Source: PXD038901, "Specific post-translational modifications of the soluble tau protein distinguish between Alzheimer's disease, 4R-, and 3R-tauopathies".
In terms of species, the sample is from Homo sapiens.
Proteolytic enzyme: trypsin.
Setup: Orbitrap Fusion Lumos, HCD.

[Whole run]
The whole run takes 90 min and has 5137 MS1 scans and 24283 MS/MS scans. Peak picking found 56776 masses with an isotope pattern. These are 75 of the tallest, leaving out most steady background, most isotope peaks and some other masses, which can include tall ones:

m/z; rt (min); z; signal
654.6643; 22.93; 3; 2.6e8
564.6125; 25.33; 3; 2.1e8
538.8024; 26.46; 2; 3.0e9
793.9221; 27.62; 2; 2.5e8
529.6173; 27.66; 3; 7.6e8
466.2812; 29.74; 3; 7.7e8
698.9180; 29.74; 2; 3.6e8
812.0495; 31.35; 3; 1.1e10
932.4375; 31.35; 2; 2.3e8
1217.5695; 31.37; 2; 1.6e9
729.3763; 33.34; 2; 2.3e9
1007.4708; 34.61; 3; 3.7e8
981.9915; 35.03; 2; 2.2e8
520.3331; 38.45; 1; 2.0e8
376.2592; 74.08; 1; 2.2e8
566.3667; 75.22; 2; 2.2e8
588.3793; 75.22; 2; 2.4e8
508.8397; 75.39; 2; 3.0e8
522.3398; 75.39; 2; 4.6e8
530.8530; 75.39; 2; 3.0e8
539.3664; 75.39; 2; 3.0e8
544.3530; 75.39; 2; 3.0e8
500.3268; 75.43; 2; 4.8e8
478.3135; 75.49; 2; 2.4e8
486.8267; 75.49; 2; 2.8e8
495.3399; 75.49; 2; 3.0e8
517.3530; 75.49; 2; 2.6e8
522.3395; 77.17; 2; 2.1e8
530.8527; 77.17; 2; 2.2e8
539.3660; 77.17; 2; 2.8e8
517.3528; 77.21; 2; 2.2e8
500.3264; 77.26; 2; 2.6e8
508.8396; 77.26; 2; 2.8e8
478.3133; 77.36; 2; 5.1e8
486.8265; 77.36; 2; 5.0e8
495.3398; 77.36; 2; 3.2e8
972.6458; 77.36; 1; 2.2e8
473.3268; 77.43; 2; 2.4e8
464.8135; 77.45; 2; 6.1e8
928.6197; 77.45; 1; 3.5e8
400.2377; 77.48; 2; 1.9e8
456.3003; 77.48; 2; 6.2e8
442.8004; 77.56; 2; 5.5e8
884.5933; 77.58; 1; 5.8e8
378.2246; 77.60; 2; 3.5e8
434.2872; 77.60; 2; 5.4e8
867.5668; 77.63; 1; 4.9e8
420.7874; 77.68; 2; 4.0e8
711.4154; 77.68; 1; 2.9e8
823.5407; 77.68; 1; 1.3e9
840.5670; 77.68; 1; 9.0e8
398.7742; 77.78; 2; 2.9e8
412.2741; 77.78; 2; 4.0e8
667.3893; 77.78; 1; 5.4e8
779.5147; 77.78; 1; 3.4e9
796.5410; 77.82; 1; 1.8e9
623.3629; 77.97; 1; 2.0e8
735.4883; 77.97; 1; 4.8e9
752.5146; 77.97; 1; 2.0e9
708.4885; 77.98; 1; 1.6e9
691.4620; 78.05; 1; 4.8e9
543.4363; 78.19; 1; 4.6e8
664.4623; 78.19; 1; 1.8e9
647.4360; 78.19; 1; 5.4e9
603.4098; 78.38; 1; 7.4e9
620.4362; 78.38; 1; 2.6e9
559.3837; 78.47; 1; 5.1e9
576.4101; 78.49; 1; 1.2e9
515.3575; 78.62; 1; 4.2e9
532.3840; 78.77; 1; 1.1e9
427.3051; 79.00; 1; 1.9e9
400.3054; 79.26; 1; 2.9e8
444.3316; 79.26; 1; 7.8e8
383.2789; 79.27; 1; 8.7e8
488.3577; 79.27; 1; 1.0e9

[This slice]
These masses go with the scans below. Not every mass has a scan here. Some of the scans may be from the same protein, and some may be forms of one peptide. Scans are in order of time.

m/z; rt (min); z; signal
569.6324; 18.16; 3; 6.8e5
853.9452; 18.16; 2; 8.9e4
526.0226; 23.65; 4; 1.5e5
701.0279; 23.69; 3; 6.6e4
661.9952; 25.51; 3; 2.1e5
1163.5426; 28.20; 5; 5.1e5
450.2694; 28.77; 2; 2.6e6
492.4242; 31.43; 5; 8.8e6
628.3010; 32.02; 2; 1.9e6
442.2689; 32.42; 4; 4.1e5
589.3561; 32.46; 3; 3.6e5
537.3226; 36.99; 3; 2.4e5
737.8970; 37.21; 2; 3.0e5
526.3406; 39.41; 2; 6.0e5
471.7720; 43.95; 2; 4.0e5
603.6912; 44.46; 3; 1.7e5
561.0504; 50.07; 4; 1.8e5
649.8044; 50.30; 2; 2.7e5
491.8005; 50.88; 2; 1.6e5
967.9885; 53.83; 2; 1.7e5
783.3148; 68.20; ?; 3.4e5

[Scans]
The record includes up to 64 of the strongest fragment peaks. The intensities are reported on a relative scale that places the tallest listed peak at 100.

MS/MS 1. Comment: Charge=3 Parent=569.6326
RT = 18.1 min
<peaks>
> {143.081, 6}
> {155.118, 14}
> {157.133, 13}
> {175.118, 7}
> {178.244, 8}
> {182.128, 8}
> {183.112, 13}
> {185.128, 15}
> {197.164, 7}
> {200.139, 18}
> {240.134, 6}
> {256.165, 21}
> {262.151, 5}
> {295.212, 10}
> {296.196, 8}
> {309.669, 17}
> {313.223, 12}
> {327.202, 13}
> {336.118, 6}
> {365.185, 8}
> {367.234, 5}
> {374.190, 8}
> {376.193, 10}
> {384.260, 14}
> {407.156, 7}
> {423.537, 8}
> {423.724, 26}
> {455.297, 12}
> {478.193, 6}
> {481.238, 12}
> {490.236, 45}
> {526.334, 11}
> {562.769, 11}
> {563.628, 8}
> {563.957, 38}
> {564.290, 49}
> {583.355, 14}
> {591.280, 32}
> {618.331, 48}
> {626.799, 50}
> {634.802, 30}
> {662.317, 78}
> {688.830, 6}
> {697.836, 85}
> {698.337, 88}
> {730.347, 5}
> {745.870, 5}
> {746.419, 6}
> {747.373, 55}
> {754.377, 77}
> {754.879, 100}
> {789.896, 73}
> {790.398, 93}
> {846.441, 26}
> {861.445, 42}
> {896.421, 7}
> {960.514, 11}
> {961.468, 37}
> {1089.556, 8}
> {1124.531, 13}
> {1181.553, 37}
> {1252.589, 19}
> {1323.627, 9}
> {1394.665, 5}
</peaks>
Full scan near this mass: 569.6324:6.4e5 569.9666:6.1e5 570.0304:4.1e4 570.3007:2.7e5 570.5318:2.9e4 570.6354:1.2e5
Assignment: KALAAAGYDVEKNNSR - firm
Protein: Histone H1.4 (H1-4, P10412) (or a close relative)
Peak assignments: [(175.118, "y1"), (262.151, "y2"), (376.193, "y3"), (490.236, "y4"), (618.331, "y5"), (309.669, "y5 2+"), (747.373, "y6"), (374.190, "y6 2+"), (846.441, "y7"), (423.724, "y7 2+"), (961.468, "y8"), (481.238, "y8 2+"), (1124.531, "y9"), (562.769, "y9 2+"), (1181.553, "y10"), (591.280, "y10 2+"), (1252.589, "y11"), (626.799, "y11 2+"), (1323.627, "y12"), (662.317, "y12 2+"), (1394.665, "y13"), (697.836, "y13 2+"), (754.377, "y14 2+"), (789.896, "y15 2+"), (200.139, "b2"), (313.223, "b3"), (384.260, "b4"), (455.297, "b5"), (526.334, "b6"), (583.355, "b7"), (746.419, "b8"), (861.445, "b9"), (960.514, "b10"), (1089.556, "b11"), (730.347, "y6-NH3"), (365.185, "y6-H2O 2+"), (688.830, "y13-H2O 2+"), (745.870, "y14-NH3 2+"), (182.128, "b2-H2O"), (183.112, "b2-NH3"), (295.212, "b3-H2O"), (296.196, "b3-NH3"), (367.234, "b4-NH3"), (563.628, "p-H2O 3+"), (563.957, "p-NH3 3+"), (143.081, "AA internal"), (157.133, "AL-CO internal"), (185.128, "AL internal"), (256.165, "ALA internal"), (327.202, "ALAA internal"), (336.118, "GYD internal"), (407.156, "AGYD internal"), (564.290, "p-NH3 3+ isotope"), (698.337, "y13 2+ isotope"), (754.879, "y14 2+ isotope"), (790.398, "y15 2+ isotope")]

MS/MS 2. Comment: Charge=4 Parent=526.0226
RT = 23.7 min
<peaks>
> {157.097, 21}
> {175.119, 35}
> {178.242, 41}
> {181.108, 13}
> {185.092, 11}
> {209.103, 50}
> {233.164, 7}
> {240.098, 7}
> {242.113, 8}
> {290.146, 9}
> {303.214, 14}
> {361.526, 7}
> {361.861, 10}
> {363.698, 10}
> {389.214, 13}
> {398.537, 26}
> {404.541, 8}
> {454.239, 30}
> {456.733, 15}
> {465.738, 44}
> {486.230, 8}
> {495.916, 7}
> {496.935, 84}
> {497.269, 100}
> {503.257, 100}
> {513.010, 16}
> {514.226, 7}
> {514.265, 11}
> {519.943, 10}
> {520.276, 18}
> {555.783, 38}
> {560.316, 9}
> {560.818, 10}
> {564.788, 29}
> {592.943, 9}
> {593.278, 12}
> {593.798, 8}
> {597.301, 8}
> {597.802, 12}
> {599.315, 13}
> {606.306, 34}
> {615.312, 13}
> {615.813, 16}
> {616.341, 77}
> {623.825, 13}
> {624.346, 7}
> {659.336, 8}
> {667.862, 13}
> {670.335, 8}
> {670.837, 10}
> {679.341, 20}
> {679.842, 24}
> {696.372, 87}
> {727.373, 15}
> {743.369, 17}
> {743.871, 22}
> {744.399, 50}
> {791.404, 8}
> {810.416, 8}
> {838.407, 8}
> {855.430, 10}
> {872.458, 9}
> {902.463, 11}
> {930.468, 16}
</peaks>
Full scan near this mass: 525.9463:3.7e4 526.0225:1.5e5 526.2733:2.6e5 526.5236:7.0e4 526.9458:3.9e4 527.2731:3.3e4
Assignment: HAPRHPSFPTTQQLNVDR - firm
Protein: Nidogen-2 (NID2, Q14112)
Peak assignments: [(175.119, "y1"), (290.146, "y2"), (389.214, "y3"), (503.257, "y4"), (616.341, "y5"), (744.399, "y6"), (872.458, "y7"), (209.103, "b2"), (599.315, "b5"), (696.372, "b6"), (930.468, "b8"), (465.738, "b8 2+"), (514.265, "b9 2+"), (564.788, "b10 2+"), (615.312, "b11 2+"), (679.341, "b12 2+"), (743.369, "b13 2+"), (495.916, "b13 3+"), (486.230, "y4-NH3"), (727.373, "y6-NH3"), (363.698, "y6-H2O 2+"), (855.430, "y7-NH3"), (456.733, "b8-H2O 2+"), (555.783, "b10-H2O 2+"), (606.306, "b11-H2O 2+"), (670.335, "b12-H2O 2+"), (791.404, "b14-NH3 2+"), (181.108, "a2"), (157.097, "PS-CO internal"), (185.092, "PS internal"), (615.813, "b11 2+ isotope"), (670.837, "b12-H2O 2+ isotope"), (679.842, "b12 2+ isotope"), (743.871, "b13 2+ isotope")]

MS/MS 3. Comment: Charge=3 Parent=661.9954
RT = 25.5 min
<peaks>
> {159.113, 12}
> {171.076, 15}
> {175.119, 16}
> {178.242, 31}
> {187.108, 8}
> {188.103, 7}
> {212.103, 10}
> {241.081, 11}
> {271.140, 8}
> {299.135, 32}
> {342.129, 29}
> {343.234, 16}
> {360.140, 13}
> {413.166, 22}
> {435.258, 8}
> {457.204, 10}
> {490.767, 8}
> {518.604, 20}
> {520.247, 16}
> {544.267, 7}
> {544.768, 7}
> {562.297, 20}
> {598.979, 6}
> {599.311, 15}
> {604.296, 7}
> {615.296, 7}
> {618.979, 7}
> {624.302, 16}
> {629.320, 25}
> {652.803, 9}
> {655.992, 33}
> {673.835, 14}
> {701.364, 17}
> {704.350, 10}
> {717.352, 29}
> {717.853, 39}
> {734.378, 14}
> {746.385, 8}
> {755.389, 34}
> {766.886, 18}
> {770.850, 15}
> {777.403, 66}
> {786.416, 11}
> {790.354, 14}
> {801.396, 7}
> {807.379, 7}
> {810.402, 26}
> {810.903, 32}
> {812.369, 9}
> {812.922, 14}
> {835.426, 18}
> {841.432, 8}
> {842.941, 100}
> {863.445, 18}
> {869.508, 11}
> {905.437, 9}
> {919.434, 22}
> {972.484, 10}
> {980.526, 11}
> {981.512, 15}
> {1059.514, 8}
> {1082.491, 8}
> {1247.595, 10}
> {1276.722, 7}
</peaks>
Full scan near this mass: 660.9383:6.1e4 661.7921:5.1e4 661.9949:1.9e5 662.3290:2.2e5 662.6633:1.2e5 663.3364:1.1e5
Assignment: no peptide assigned

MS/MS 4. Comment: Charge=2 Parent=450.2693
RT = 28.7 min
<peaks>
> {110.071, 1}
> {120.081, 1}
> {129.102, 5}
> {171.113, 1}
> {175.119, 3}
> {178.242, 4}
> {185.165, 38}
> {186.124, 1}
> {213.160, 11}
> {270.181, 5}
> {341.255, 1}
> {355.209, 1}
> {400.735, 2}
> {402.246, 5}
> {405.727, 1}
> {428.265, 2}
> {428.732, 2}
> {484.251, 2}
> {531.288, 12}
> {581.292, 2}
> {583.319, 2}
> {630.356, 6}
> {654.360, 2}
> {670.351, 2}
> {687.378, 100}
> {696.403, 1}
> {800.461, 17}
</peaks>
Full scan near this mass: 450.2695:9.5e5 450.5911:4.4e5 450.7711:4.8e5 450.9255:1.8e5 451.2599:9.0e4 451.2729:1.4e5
Assignment: VLGVENLR - firm
Protein: Choline dehydrogenase, mitochondrial (CHDH, Q8NE62)
Peak assignments: [(175.119, "y1"), (402.246, "y3"), (531.288, "y4"), (630.356, "y5"), (687.378, "y6"), (800.461, "y7"), (400.735, "y7 2+"), (213.160, "b2"), (270.181, "b3"), (670.351, "y6-NH3"), (185.165, "a2"), (171.113, "LG internal")]
Probable co-eluting peptide: KWLPELVEHAK [z=3] - y3 355.209, b3 428.265, y4 484.251, y5 583.319, b5 654.360, y6 696.403

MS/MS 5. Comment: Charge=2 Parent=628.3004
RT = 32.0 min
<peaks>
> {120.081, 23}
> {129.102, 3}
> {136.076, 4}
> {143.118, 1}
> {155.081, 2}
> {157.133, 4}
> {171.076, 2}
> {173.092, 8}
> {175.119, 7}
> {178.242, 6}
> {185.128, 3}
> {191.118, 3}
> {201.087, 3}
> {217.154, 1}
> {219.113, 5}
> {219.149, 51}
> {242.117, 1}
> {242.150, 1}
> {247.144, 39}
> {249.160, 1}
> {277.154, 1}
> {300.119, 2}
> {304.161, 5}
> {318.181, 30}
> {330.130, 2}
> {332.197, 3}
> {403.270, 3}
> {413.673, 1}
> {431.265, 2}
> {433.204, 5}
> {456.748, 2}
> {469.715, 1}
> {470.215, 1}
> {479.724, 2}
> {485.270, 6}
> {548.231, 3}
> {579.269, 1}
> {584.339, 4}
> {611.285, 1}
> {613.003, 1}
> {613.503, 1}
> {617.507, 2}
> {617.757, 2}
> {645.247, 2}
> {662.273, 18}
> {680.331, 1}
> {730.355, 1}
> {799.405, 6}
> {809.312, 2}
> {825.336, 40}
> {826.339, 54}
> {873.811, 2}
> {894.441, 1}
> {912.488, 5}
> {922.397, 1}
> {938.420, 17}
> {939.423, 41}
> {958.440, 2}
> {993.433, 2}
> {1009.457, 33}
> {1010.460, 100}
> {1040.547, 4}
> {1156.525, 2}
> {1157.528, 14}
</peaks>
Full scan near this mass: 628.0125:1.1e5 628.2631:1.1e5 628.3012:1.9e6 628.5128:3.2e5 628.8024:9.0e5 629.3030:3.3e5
Assignment: VFALYNDEER - firm
Protein: Nidogen-2 (NID2, Q14112)
Peak assignments: [(175.119, "y1"), (304.161, "y2"), (433.204, "y3"), (548.231, "y4"), (662.273, "y5"), (825.336, "y6"), (938.420, "y7"), (469.715, "y7 2+"), (1009.457, "y8"), (1156.525, "y9"), (247.144, "b2"), (318.181, "b3"), (431.265, "b4"), (645.247, "y5-NH3"), (219.149, "a2"), (403.270, "a4"), (157.133, "AL-CO internal"), (185.128, "AL internal"), (191.118, "FA-CO internal"), (219.113, "FA internal"), (249.160, "LY-CO internal"), (277.154, "LY internal"), (332.197, "FAL internal"), (120.081, "imm F"), (136.076, "imm Y")]

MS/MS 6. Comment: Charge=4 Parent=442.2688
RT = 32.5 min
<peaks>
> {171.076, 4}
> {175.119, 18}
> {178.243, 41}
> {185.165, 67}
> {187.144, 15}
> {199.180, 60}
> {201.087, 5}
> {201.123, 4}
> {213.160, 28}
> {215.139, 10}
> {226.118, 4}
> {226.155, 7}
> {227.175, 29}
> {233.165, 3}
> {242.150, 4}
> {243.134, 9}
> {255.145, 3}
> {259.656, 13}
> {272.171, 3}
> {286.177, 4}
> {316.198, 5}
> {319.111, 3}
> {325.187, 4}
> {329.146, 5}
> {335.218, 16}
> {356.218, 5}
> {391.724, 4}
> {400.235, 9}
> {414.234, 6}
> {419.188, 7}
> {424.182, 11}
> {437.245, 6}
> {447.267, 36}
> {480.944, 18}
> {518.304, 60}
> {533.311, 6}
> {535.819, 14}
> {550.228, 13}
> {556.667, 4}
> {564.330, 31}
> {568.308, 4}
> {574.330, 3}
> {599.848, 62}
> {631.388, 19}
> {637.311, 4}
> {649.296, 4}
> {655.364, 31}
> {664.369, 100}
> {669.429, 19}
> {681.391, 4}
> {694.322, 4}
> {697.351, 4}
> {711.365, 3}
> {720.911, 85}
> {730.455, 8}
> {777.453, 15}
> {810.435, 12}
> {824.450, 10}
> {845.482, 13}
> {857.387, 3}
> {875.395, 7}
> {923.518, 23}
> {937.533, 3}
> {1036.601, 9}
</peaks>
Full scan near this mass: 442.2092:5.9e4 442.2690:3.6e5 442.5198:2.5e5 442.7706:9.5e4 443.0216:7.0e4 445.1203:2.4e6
Assignment: VLLLEAGPKDVLAGSKR - firm
Protein: Choline dehydrogenase, mitochondrial (CHDH, Q8NE62)
Peak assignments: [(175.119, "y1"), (447.267, "y4"), (518.304, "y5"), (259.656, "y5 2+"), (631.388, "y6"), (316.198, "y6 2+"), (730.455, "y7"), (845.482, "y8"), (535.819, "y10 2+"), (564.330, "y11 2+"), (599.848, "y12 2+"), (400.235, "y12 3+"), (664.369, "y13 2+"), (720.911, "y14 2+"), (480.944, "y14 3+"), (777.453, "y15 2+"), (213.160, "b2"), (1036.601, "b10"), (655.364, "y13-H2O 2+"), (185.165, "a2"), (199.180, "LL-CO internal"), (201.087, "EA internal"), (215.139, "LE-CO internal"), (226.118, "AGP internal"), (226.155, "PK internal"), (227.175, "LL internal"), (242.150, "LAG internal"), (243.134, "LE internal"), (356.218, "LLE internal")]

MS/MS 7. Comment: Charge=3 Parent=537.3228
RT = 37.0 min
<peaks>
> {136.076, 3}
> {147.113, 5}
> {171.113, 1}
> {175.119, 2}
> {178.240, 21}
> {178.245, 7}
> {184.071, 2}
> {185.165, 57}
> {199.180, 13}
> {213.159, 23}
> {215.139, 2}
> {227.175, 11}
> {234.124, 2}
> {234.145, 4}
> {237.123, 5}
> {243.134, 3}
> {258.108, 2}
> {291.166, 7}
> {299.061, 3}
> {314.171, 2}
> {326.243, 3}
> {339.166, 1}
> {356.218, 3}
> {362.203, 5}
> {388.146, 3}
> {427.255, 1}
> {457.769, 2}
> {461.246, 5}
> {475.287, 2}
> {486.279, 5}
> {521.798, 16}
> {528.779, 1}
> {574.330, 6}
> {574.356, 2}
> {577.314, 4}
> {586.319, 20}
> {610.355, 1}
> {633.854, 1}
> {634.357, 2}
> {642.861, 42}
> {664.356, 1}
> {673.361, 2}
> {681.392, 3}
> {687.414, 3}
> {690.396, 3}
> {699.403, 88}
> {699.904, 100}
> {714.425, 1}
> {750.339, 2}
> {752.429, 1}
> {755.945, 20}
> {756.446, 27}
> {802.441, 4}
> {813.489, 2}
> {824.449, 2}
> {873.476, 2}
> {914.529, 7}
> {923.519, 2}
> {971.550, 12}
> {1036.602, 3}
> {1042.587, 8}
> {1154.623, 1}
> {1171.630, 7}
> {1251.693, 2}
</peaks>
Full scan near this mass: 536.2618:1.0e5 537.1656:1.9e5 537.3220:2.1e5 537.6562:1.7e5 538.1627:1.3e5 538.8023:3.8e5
Against scan 6, the neutral mass is about 156.10 Da lighter. Recurring here: scan 6's b2 and b10. Shifted by that mass, divided by the ion's charge: that scan's y4 to 291.166 (y3 here), y5 to 362.203 (y4 here), y6 to 475.287 (y5 here), y7 to 574.356 (y6 here), y10 2+ to 457.769 (y9 2+ here).
Assignment: VLLLEAGPKDVLAGSK - firm
Protein: Choline dehydrogenase, mitochondrial (CHDH, Q8NE62)
Peak assignments: [(147.113, "y1"), (234.145, "y2"), (291.166, "y3"), (362.203, "y4"), (475.287, "y5"), (574.356, "y6"), (914.529, "y9"), (457.769, "y9 2+"), (971.550, "y10"), (486.279, "y10 2+"), (1042.587, "y11"), (521.798, "y11 2+"), (1171.630, "y12"), (586.319, "y12 2+"), (642.861, "y13 2+"), (699.403, "y14 2+"), (755.945, "y15 2+"), (213.159, "b2"), (326.243, "b3"), (1036.602, "b10"), (577.314, "y12-H2O 2+"), (633.854, "y13-H2O 2+"), (690.396, "y14-H2O 2+"), (185.165, "a2"), (199.180, "LL-CO internal"), (215.139, "LE-CO internal"), (227.175, "LL internal"), (243.134, "LE internal"), (258.108, "EAG internal"), (314.171, "LEA internal"), (356.218, "LLE internal"), (427.255, "LLEA internal"), (634.357, "y13-H2O 2+ isotope"), (699.904, "y14 2+ isotope"), (756.446, "y15 2+ isotope")]

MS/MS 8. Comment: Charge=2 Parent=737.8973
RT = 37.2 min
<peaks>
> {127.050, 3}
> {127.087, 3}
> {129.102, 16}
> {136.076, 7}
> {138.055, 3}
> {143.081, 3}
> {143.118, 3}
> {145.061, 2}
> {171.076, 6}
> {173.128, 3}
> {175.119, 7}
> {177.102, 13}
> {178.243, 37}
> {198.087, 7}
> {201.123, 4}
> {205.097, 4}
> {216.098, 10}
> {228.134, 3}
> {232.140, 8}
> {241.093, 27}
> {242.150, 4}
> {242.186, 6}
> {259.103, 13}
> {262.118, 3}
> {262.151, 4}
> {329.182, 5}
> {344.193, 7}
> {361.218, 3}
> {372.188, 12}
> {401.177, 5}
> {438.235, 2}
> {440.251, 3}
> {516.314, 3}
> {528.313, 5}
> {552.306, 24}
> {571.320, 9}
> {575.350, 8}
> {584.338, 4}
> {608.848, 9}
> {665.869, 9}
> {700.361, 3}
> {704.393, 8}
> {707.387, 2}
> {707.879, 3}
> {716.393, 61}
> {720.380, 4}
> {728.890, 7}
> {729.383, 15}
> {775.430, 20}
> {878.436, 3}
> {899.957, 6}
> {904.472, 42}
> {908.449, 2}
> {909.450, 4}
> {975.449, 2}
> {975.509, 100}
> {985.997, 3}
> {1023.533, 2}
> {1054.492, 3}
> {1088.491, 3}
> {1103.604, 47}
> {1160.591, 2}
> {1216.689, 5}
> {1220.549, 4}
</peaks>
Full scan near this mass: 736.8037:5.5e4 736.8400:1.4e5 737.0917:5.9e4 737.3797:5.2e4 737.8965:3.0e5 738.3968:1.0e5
Assignment: [+43.0058]-TNLKAEAETLVSR - good
Protein: Choline dehydrogenase, mitochondrial (CHDH, Q8NE62)
Peak assignments: [(175.119, "y1"), (262.151, "y2"), (361.218, "y3"), (575.350, "y5"), (704.393, "y6"), (775.430, "y7"), (904.472, "y8"), (975.509, "y9"), (1103.604, "y10"), (552.306, "y10 2+"), (1216.689, "y11"), (608.848, "y11 2+"), (665.869, "y12 2+"), (145.061, "b1"), (259.103, "b2"), (372.188, "b3"), (571.320, "b5"), (700.361, "b6"), (241.093, "b2-H2O"), (344.193, "a3"), (728.890, "p-H2O 2+"), (729.383, "p-NH3 2+"), (228.134, "NL internal"), (242.186, "LK internal"), (329.182, "KAE internal")]

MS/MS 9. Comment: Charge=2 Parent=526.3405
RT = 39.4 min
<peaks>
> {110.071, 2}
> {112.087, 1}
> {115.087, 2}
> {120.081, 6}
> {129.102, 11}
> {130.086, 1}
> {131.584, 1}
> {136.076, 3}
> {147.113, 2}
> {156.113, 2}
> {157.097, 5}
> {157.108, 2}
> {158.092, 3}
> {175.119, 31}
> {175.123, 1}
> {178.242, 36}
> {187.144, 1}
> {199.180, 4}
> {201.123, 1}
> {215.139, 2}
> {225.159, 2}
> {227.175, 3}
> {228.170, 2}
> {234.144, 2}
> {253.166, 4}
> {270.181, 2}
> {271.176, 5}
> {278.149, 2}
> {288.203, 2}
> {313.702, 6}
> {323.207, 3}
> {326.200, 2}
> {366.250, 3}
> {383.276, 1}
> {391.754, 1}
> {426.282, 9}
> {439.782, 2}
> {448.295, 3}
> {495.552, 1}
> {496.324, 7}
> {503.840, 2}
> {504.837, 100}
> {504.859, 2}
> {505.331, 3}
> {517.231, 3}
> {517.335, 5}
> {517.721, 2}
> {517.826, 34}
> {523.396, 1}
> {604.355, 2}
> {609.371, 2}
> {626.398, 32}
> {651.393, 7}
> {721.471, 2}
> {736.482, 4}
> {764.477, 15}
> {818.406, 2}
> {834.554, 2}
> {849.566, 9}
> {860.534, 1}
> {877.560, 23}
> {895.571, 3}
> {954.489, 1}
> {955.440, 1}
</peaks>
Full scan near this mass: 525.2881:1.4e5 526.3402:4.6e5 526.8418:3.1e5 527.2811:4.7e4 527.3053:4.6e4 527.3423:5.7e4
Assignment: [+43.0058]-LLRPQILR - fair
Protein: von Willebrand factor A domain-containing protein 1 (VWA1, Q6PCB0), if the peptide is right
Peak assignments: [(175.119, "y1"), (288.203, "y2"), (626.398, "y5"), (313.702, "y5 2+"), (391.754, "y6 2+"), (448.295, "y7 2+"), (157.097, "b1"), (270.181, "b2"), (426.282, "b3"), (651.393, "b5"), (326.200, "b5 2+"), (764.477, "b6"), (877.560, "b7"), (157.108, "y1-H2O"), (158.092, "y1-NH3"), (271.176, "y2-NH3"), (383.276, "y3-H2O"), (609.371, "y5-NH3"), (439.782, "y7-NH3 2+"), (253.166, "b4-H2O 2+"), (860.534, "b7-NH3"), (129.102, "a1"), (736.482, "a6"), (849.566, "a7"), (517.335, "p-H2O 2+"), (517.826, "p-NH3 2+"), (199.180, "IL-CO internal"), (227.175, "IL internal"), (112.087, "imm R-NH3")]

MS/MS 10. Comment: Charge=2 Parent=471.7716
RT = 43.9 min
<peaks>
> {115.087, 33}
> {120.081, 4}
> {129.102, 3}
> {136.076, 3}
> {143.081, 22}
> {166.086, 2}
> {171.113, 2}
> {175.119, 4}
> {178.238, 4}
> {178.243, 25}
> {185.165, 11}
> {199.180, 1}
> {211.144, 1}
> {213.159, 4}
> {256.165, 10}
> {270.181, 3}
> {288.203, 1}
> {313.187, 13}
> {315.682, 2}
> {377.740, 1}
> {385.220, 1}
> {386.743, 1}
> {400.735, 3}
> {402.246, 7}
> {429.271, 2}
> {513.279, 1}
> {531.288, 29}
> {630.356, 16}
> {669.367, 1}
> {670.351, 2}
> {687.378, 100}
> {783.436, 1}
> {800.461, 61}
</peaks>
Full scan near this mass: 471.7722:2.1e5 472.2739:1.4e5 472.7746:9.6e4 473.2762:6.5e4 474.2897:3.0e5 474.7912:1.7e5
Against scan 4, this peptide measures about 43.00 Da heavier. Recurring here: that scan's y1, y3, y4, y5, y6, y7 and y7 2+. Moved by the same mass: scan 4's b2 to 256.165, b3 to 313.187.
Assignment: [+43.0058]-VLGVENLR - fair
Protein: Choline dehydrogenase, mitochondrial (CHDH, Q8NE62), if the peptide is right
Peak assignments: [(175.119, "y1"), (288.203, "y2"), (402.246, "y3"), (531.288, "y4"), (630.356, "y5"), (315.682, "y5 2+"), (687.378, "y6"), (800.461, "y7"), (400.735, "y7 2+"), (143.081, "b1"), (256.165, "b2"), (313.187, "b3"), (385.220, "y3-NH3"), (513.279, "y4-H2O"), (669.367, "y6-H2O"), (670.351, "y6-NH3"), (783.436, "y7-NH3"), (115.087, "a1"), (171.113, "LG internal"), (270.181, "LGV internal")]

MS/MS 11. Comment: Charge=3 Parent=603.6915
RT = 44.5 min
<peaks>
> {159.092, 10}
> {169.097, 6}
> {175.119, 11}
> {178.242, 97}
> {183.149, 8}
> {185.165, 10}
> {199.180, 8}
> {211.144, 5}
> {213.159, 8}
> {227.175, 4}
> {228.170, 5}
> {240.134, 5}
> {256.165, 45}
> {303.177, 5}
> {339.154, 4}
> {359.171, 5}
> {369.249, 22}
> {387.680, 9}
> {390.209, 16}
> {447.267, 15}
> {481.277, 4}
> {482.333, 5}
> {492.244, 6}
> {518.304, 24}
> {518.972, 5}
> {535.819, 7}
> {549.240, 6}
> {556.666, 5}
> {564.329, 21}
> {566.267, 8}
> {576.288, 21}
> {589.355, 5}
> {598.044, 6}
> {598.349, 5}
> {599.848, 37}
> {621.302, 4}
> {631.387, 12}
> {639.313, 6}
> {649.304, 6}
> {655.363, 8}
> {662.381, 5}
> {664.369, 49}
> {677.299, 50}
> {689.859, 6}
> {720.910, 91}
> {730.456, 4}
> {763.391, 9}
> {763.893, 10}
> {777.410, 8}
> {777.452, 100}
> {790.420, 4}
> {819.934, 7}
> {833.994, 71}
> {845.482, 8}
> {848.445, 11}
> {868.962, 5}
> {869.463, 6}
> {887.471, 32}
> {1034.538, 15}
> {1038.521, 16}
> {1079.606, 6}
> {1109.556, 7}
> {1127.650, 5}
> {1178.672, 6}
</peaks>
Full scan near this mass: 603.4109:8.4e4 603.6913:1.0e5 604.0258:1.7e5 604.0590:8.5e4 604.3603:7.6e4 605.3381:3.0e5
Relative to scan 6, this peptide measures about 43.01 Da heavier. The peaks in common include scan 6's y7, y8, y10 2+, y11 2+, y12 2+, y13 2+, y14 2+ and y15 2+. Moved by the same mass: that scan's b2 to 256.165, b10 to 1079.606.
Assignment: [+43.0058]-VLLLEAGPKDVLAGSKR - fair
Protein: Choline dehydrogenase, mitochondrial (CHDH, Q8NE62), if the peptide is right
Peak assignments: [(175.119, "y1"), (447.267, "y4"), (518.304, "y5"), (631.387, "y6"), (730.456, "y7"), (845.482, "y8"), (535.819, "y10 2+"), (1127.650, "y11"), (564.329, "y11 2+"), (599.848, "y12 2+"), (664.369, "y13 2+"), (720.910, "y14 2+"), (777.452, "y15 2+"), (833.994, "y16 2+"), (256.165, "b2"), (369.249, "b3"), (482.333, "b4"), (1079.606, "b10"), (1178.672, "b11"), (655.363, "y13-H2O 2+"), (228.170, "a2"), (185.165, "VL-CO internal"), (199.180, "LL-CO internal"), (213.159, "VL internal"), (227.175, "LL internal")]

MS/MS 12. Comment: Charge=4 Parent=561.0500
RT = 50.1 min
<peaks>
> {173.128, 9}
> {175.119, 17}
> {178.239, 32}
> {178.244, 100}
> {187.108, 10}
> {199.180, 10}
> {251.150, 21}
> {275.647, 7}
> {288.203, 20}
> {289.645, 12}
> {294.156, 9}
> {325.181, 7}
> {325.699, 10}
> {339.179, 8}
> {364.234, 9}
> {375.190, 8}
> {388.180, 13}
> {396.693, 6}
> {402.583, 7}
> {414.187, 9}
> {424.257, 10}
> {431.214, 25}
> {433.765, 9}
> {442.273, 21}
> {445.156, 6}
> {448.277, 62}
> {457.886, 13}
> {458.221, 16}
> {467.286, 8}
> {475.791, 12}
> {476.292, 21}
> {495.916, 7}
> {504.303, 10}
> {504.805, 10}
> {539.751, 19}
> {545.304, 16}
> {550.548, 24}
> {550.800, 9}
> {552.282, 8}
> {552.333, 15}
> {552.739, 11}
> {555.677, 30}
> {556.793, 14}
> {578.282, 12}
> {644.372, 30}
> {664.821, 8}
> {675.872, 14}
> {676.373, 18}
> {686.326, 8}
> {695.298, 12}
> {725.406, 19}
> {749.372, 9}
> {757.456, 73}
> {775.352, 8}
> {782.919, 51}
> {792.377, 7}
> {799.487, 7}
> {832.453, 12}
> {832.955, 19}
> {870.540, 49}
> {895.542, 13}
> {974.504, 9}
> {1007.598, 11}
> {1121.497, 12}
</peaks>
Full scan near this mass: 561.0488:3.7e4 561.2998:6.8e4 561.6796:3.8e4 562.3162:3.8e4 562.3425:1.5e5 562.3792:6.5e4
Assignment: [+43.0058]-HLHFVDVDDLHIIVQELR - fair
Protein: von Willebrand factor A domain-containing protein 1 (VWA1, Q6PCB0), if the peptide is right
Peak assignments: [(175.119, "y1"), (288.203, "y2"), (545.304, "y4"), (644.372, "y5"), (757.456, "y6"), (870.540, "y7"), (1007.598, "y8"), (504.303, "y8 2+"), (675.872, "y11 2+"), (725.406, "y12 2+"), (782.919, "y13 2+"), (832.453, "y14 2+"), (294.156, "b2"), (431.214, "b3"), (578.282, "b4"), (289.645, "b4 2+"), (339.179, "b5 2+"), (792.377, "b6"), (396.693, "b6 2+"), (1121.497, "b9"), (686.326, "b11 2+"), (457.886, "b11 3+"), (552.333, "y9-NH3 2+"), (556.793, "p-NH3 4+"), (251.150, "LH internal"), (364.234, "LHI internal"), (445.156, "DVDD internal"), (458.221, "b11 3+ isotope"), (504.805, "y8 2+ isotope"), (676.373, "y11 2+ isotope"), (832.955, "y14 2+ isotope")]

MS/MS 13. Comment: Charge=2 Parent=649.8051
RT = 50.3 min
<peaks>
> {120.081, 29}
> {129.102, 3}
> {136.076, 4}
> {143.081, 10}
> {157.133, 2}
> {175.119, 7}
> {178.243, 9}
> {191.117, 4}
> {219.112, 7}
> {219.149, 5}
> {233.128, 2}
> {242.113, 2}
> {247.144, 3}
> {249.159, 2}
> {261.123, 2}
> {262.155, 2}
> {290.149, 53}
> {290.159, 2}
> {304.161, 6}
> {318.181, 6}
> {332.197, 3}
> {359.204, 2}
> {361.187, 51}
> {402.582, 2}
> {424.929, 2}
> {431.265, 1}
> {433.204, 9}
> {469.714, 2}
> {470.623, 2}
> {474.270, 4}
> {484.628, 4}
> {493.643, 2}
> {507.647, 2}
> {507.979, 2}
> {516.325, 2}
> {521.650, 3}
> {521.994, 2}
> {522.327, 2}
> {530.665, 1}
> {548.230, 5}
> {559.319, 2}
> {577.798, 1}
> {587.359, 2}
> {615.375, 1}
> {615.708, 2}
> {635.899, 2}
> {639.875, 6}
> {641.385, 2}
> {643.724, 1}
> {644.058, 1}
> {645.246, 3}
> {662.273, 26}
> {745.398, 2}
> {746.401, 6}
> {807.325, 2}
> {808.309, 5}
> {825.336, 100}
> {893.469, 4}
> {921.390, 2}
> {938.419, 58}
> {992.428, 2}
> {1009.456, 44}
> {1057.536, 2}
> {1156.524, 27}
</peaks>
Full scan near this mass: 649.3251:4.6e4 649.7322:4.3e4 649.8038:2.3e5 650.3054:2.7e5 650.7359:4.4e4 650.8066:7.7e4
Compared with scan 5, this peptide measures about 43.01 Da heavier. Shared peaks include scan 5's y3, y4, y5, y6, y7, y7 2+, y8 and y9. Shifted by that mass: scan 5's b2 to 290.149, b3 to 361.187, b4 to 474.270.
Assignment: [+43.0058]-VFALYNDEER - good
Protein: Nidogen-2 (NID2, Q14112)
Peak assignments: [(175.119, "y1"), (304.161, "y2"), (433.204, "y3"), (548.230, "y4"), (662.273, "y5"), (825.336, "y6"), (938.419, "y7"), (469.714, "y7 2+"), (1009.456, "y8"), (1156.524, "y9"), (143.081, "b1"), (290.149, "b2"), (361.187, "b3"), (474.270, "b4"), (645.246, "y5-NH3"), (807.325, "y6-H2O"), (808.309, "y6-NH3"), (921.390, "y7-NH3"), (992.428, "y8-NH3"), (262.155, "a2"), (191.117, "FA-CO internal"), (219.112, "FA internal"), (332.197, "FAL internal"), (120.081, "imm F"), (136.076, "imm Y")]

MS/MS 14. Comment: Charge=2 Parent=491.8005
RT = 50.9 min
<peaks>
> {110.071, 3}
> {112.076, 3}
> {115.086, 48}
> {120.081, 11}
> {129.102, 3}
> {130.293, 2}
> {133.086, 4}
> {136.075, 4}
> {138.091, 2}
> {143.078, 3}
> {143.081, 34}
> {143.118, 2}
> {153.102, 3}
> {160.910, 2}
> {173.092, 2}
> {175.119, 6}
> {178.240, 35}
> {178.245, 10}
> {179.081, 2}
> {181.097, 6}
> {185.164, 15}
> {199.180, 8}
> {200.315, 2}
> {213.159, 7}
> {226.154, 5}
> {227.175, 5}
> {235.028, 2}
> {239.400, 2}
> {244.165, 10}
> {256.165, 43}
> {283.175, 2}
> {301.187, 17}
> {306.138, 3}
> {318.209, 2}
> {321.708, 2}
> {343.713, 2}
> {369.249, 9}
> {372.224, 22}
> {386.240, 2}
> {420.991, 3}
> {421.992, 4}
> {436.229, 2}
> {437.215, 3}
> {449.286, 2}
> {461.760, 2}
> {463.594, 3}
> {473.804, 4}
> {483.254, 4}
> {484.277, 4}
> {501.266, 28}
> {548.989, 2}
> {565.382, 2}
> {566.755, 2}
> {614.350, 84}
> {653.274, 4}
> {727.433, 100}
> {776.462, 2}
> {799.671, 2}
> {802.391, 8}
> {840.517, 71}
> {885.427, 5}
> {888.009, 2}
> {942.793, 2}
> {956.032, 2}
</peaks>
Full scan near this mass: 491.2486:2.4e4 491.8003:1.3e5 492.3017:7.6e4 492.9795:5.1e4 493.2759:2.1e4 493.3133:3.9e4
Assignment: [+43.0058]-VLLLEAGPK - good
Protein: Choline dehydrogenase, mitochondrial (CHDH, Q8NE62)
Peak assignments: [(244.165, "y2"), (301.187, "y3"), (372.224, "y4"), (501.266, "y5"), (614.350, "y6"), (727.433, "y7"), (840.517, "y8"), (143.081, "b1"), (256.165, "b2"), (369.249, "b3"), (129.102, "y1-H2O"), (226.154, "y2-H2O"), (283.175, "y3-H2O"), (483.254, "y5-H2O"), (115.086, "a1"), (199.180, "LL-CO internal"), (227.175, "LL internal")]

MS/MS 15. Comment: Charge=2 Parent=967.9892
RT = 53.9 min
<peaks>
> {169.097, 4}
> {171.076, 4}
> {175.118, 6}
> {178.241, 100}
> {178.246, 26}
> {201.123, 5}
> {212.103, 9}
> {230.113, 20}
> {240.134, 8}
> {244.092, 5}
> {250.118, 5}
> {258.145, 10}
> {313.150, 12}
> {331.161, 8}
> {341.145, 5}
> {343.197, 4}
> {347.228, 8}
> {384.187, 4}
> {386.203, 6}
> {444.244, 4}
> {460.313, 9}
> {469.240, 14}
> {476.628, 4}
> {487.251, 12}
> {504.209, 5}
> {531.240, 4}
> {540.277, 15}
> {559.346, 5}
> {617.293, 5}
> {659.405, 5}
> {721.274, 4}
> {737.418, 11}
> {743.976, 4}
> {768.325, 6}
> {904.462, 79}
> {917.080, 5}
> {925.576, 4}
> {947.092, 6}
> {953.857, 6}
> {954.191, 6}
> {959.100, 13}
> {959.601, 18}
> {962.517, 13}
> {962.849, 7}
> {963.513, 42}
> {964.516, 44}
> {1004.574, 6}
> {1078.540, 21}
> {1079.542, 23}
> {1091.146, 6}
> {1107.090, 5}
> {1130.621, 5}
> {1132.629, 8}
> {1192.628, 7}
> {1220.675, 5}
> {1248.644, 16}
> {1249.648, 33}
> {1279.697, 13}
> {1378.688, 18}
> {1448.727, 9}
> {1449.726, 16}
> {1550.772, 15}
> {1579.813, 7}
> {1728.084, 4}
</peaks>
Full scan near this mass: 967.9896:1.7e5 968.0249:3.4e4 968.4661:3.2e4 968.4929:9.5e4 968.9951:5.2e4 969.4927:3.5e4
Assignment: [+43.0058]-ITQTAEGLDPENYLSIK - good
Protein: Nidogen-2 (NID2, Q14112)
Peak assignments: [(347.228, "y3"), (460.313, "y4"), (737.418, "y6"), (963.513, "y8"), (1078.540, "y9"), (1248.644, "y11"), (1448.727, "y13"), (258.145, "b2"), (386.203, "b3"), (487.251, "b4"), (240.134, "b2-H2O"), (469.240, "b4-H2O"), (540.277, "b5-H2O"), (313.150, "TQT-H2O internal"), (331.161, "TQT internal"), (341.145, "PEN internal"), (504.209, "PENY internal"), (617.293, "PENYL internal"), (964.516, "y8 isotope"), (1079.542, "y9 isotope")]

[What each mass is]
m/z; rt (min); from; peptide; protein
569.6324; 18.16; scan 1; KALAAAGYDVEKNNSR; H1-4 (or a close relative)
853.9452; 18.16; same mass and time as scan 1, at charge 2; KALAAAGYDVEKNNSR; H1-4 (or a close relative)
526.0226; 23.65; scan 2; HAPRHPSFPTTQQLNVDR; NID2
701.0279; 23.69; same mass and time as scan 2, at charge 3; HAPRHPSFPTTQQLNVDR; NID2
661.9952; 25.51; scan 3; unassigned; -
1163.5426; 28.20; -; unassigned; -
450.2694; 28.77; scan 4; VLGVENLR; CHDH
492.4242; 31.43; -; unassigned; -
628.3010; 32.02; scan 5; VFALYNDEER; NID2
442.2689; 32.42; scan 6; VLLLEAGPKDVLAGSKR; CHDH
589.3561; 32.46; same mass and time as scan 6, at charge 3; VLLLEAGPKDVLAGSKR; CHDH
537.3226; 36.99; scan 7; VLLLEAGPKDVLAGSK; CHDH
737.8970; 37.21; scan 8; [+43.0058]-TNLKAEAETLVSR; CHDH
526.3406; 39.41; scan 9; [+43.0058]-LLRPQILR (uncertain); VWA1, if the peptide is right
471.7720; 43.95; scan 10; [+43.0058]-VLGVENLR (uncertain); CHDH, if the peptide is right
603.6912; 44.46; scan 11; [+43.0058]-VLLLEAGPKDVLAGSKR (uncertain); CHDH, if the peptide is right
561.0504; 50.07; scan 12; [+43.0058]-HLHFVDVDDLHIIVQELR (uncertain); VWA1, if the peptide is right
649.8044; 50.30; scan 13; [+43.0058]-VFALYNDEER; NID2
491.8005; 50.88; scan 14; [+43.0058]-VLLLEAGPK; CHDH
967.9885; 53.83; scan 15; [+43.0058]-ITQTAEGLDPENYLSIK; NID2
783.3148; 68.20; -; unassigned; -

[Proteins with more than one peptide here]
- Scans 2, 5, 13 and 15: 3 peptides of Nidogen-2 (NID2, Q14112). These scans cover residues 629-645 and 711-738 of its 1375 residues.
- Scans 4, 6, 7, 8 and 14: 5 peptides of Choline dehydrogenase, mitochondrial (CHDH, Q8NE62). These scans cover residues 67-83, 252-264 and 534-541 of its 594 residues. Scans 10 and 11 may belong here too.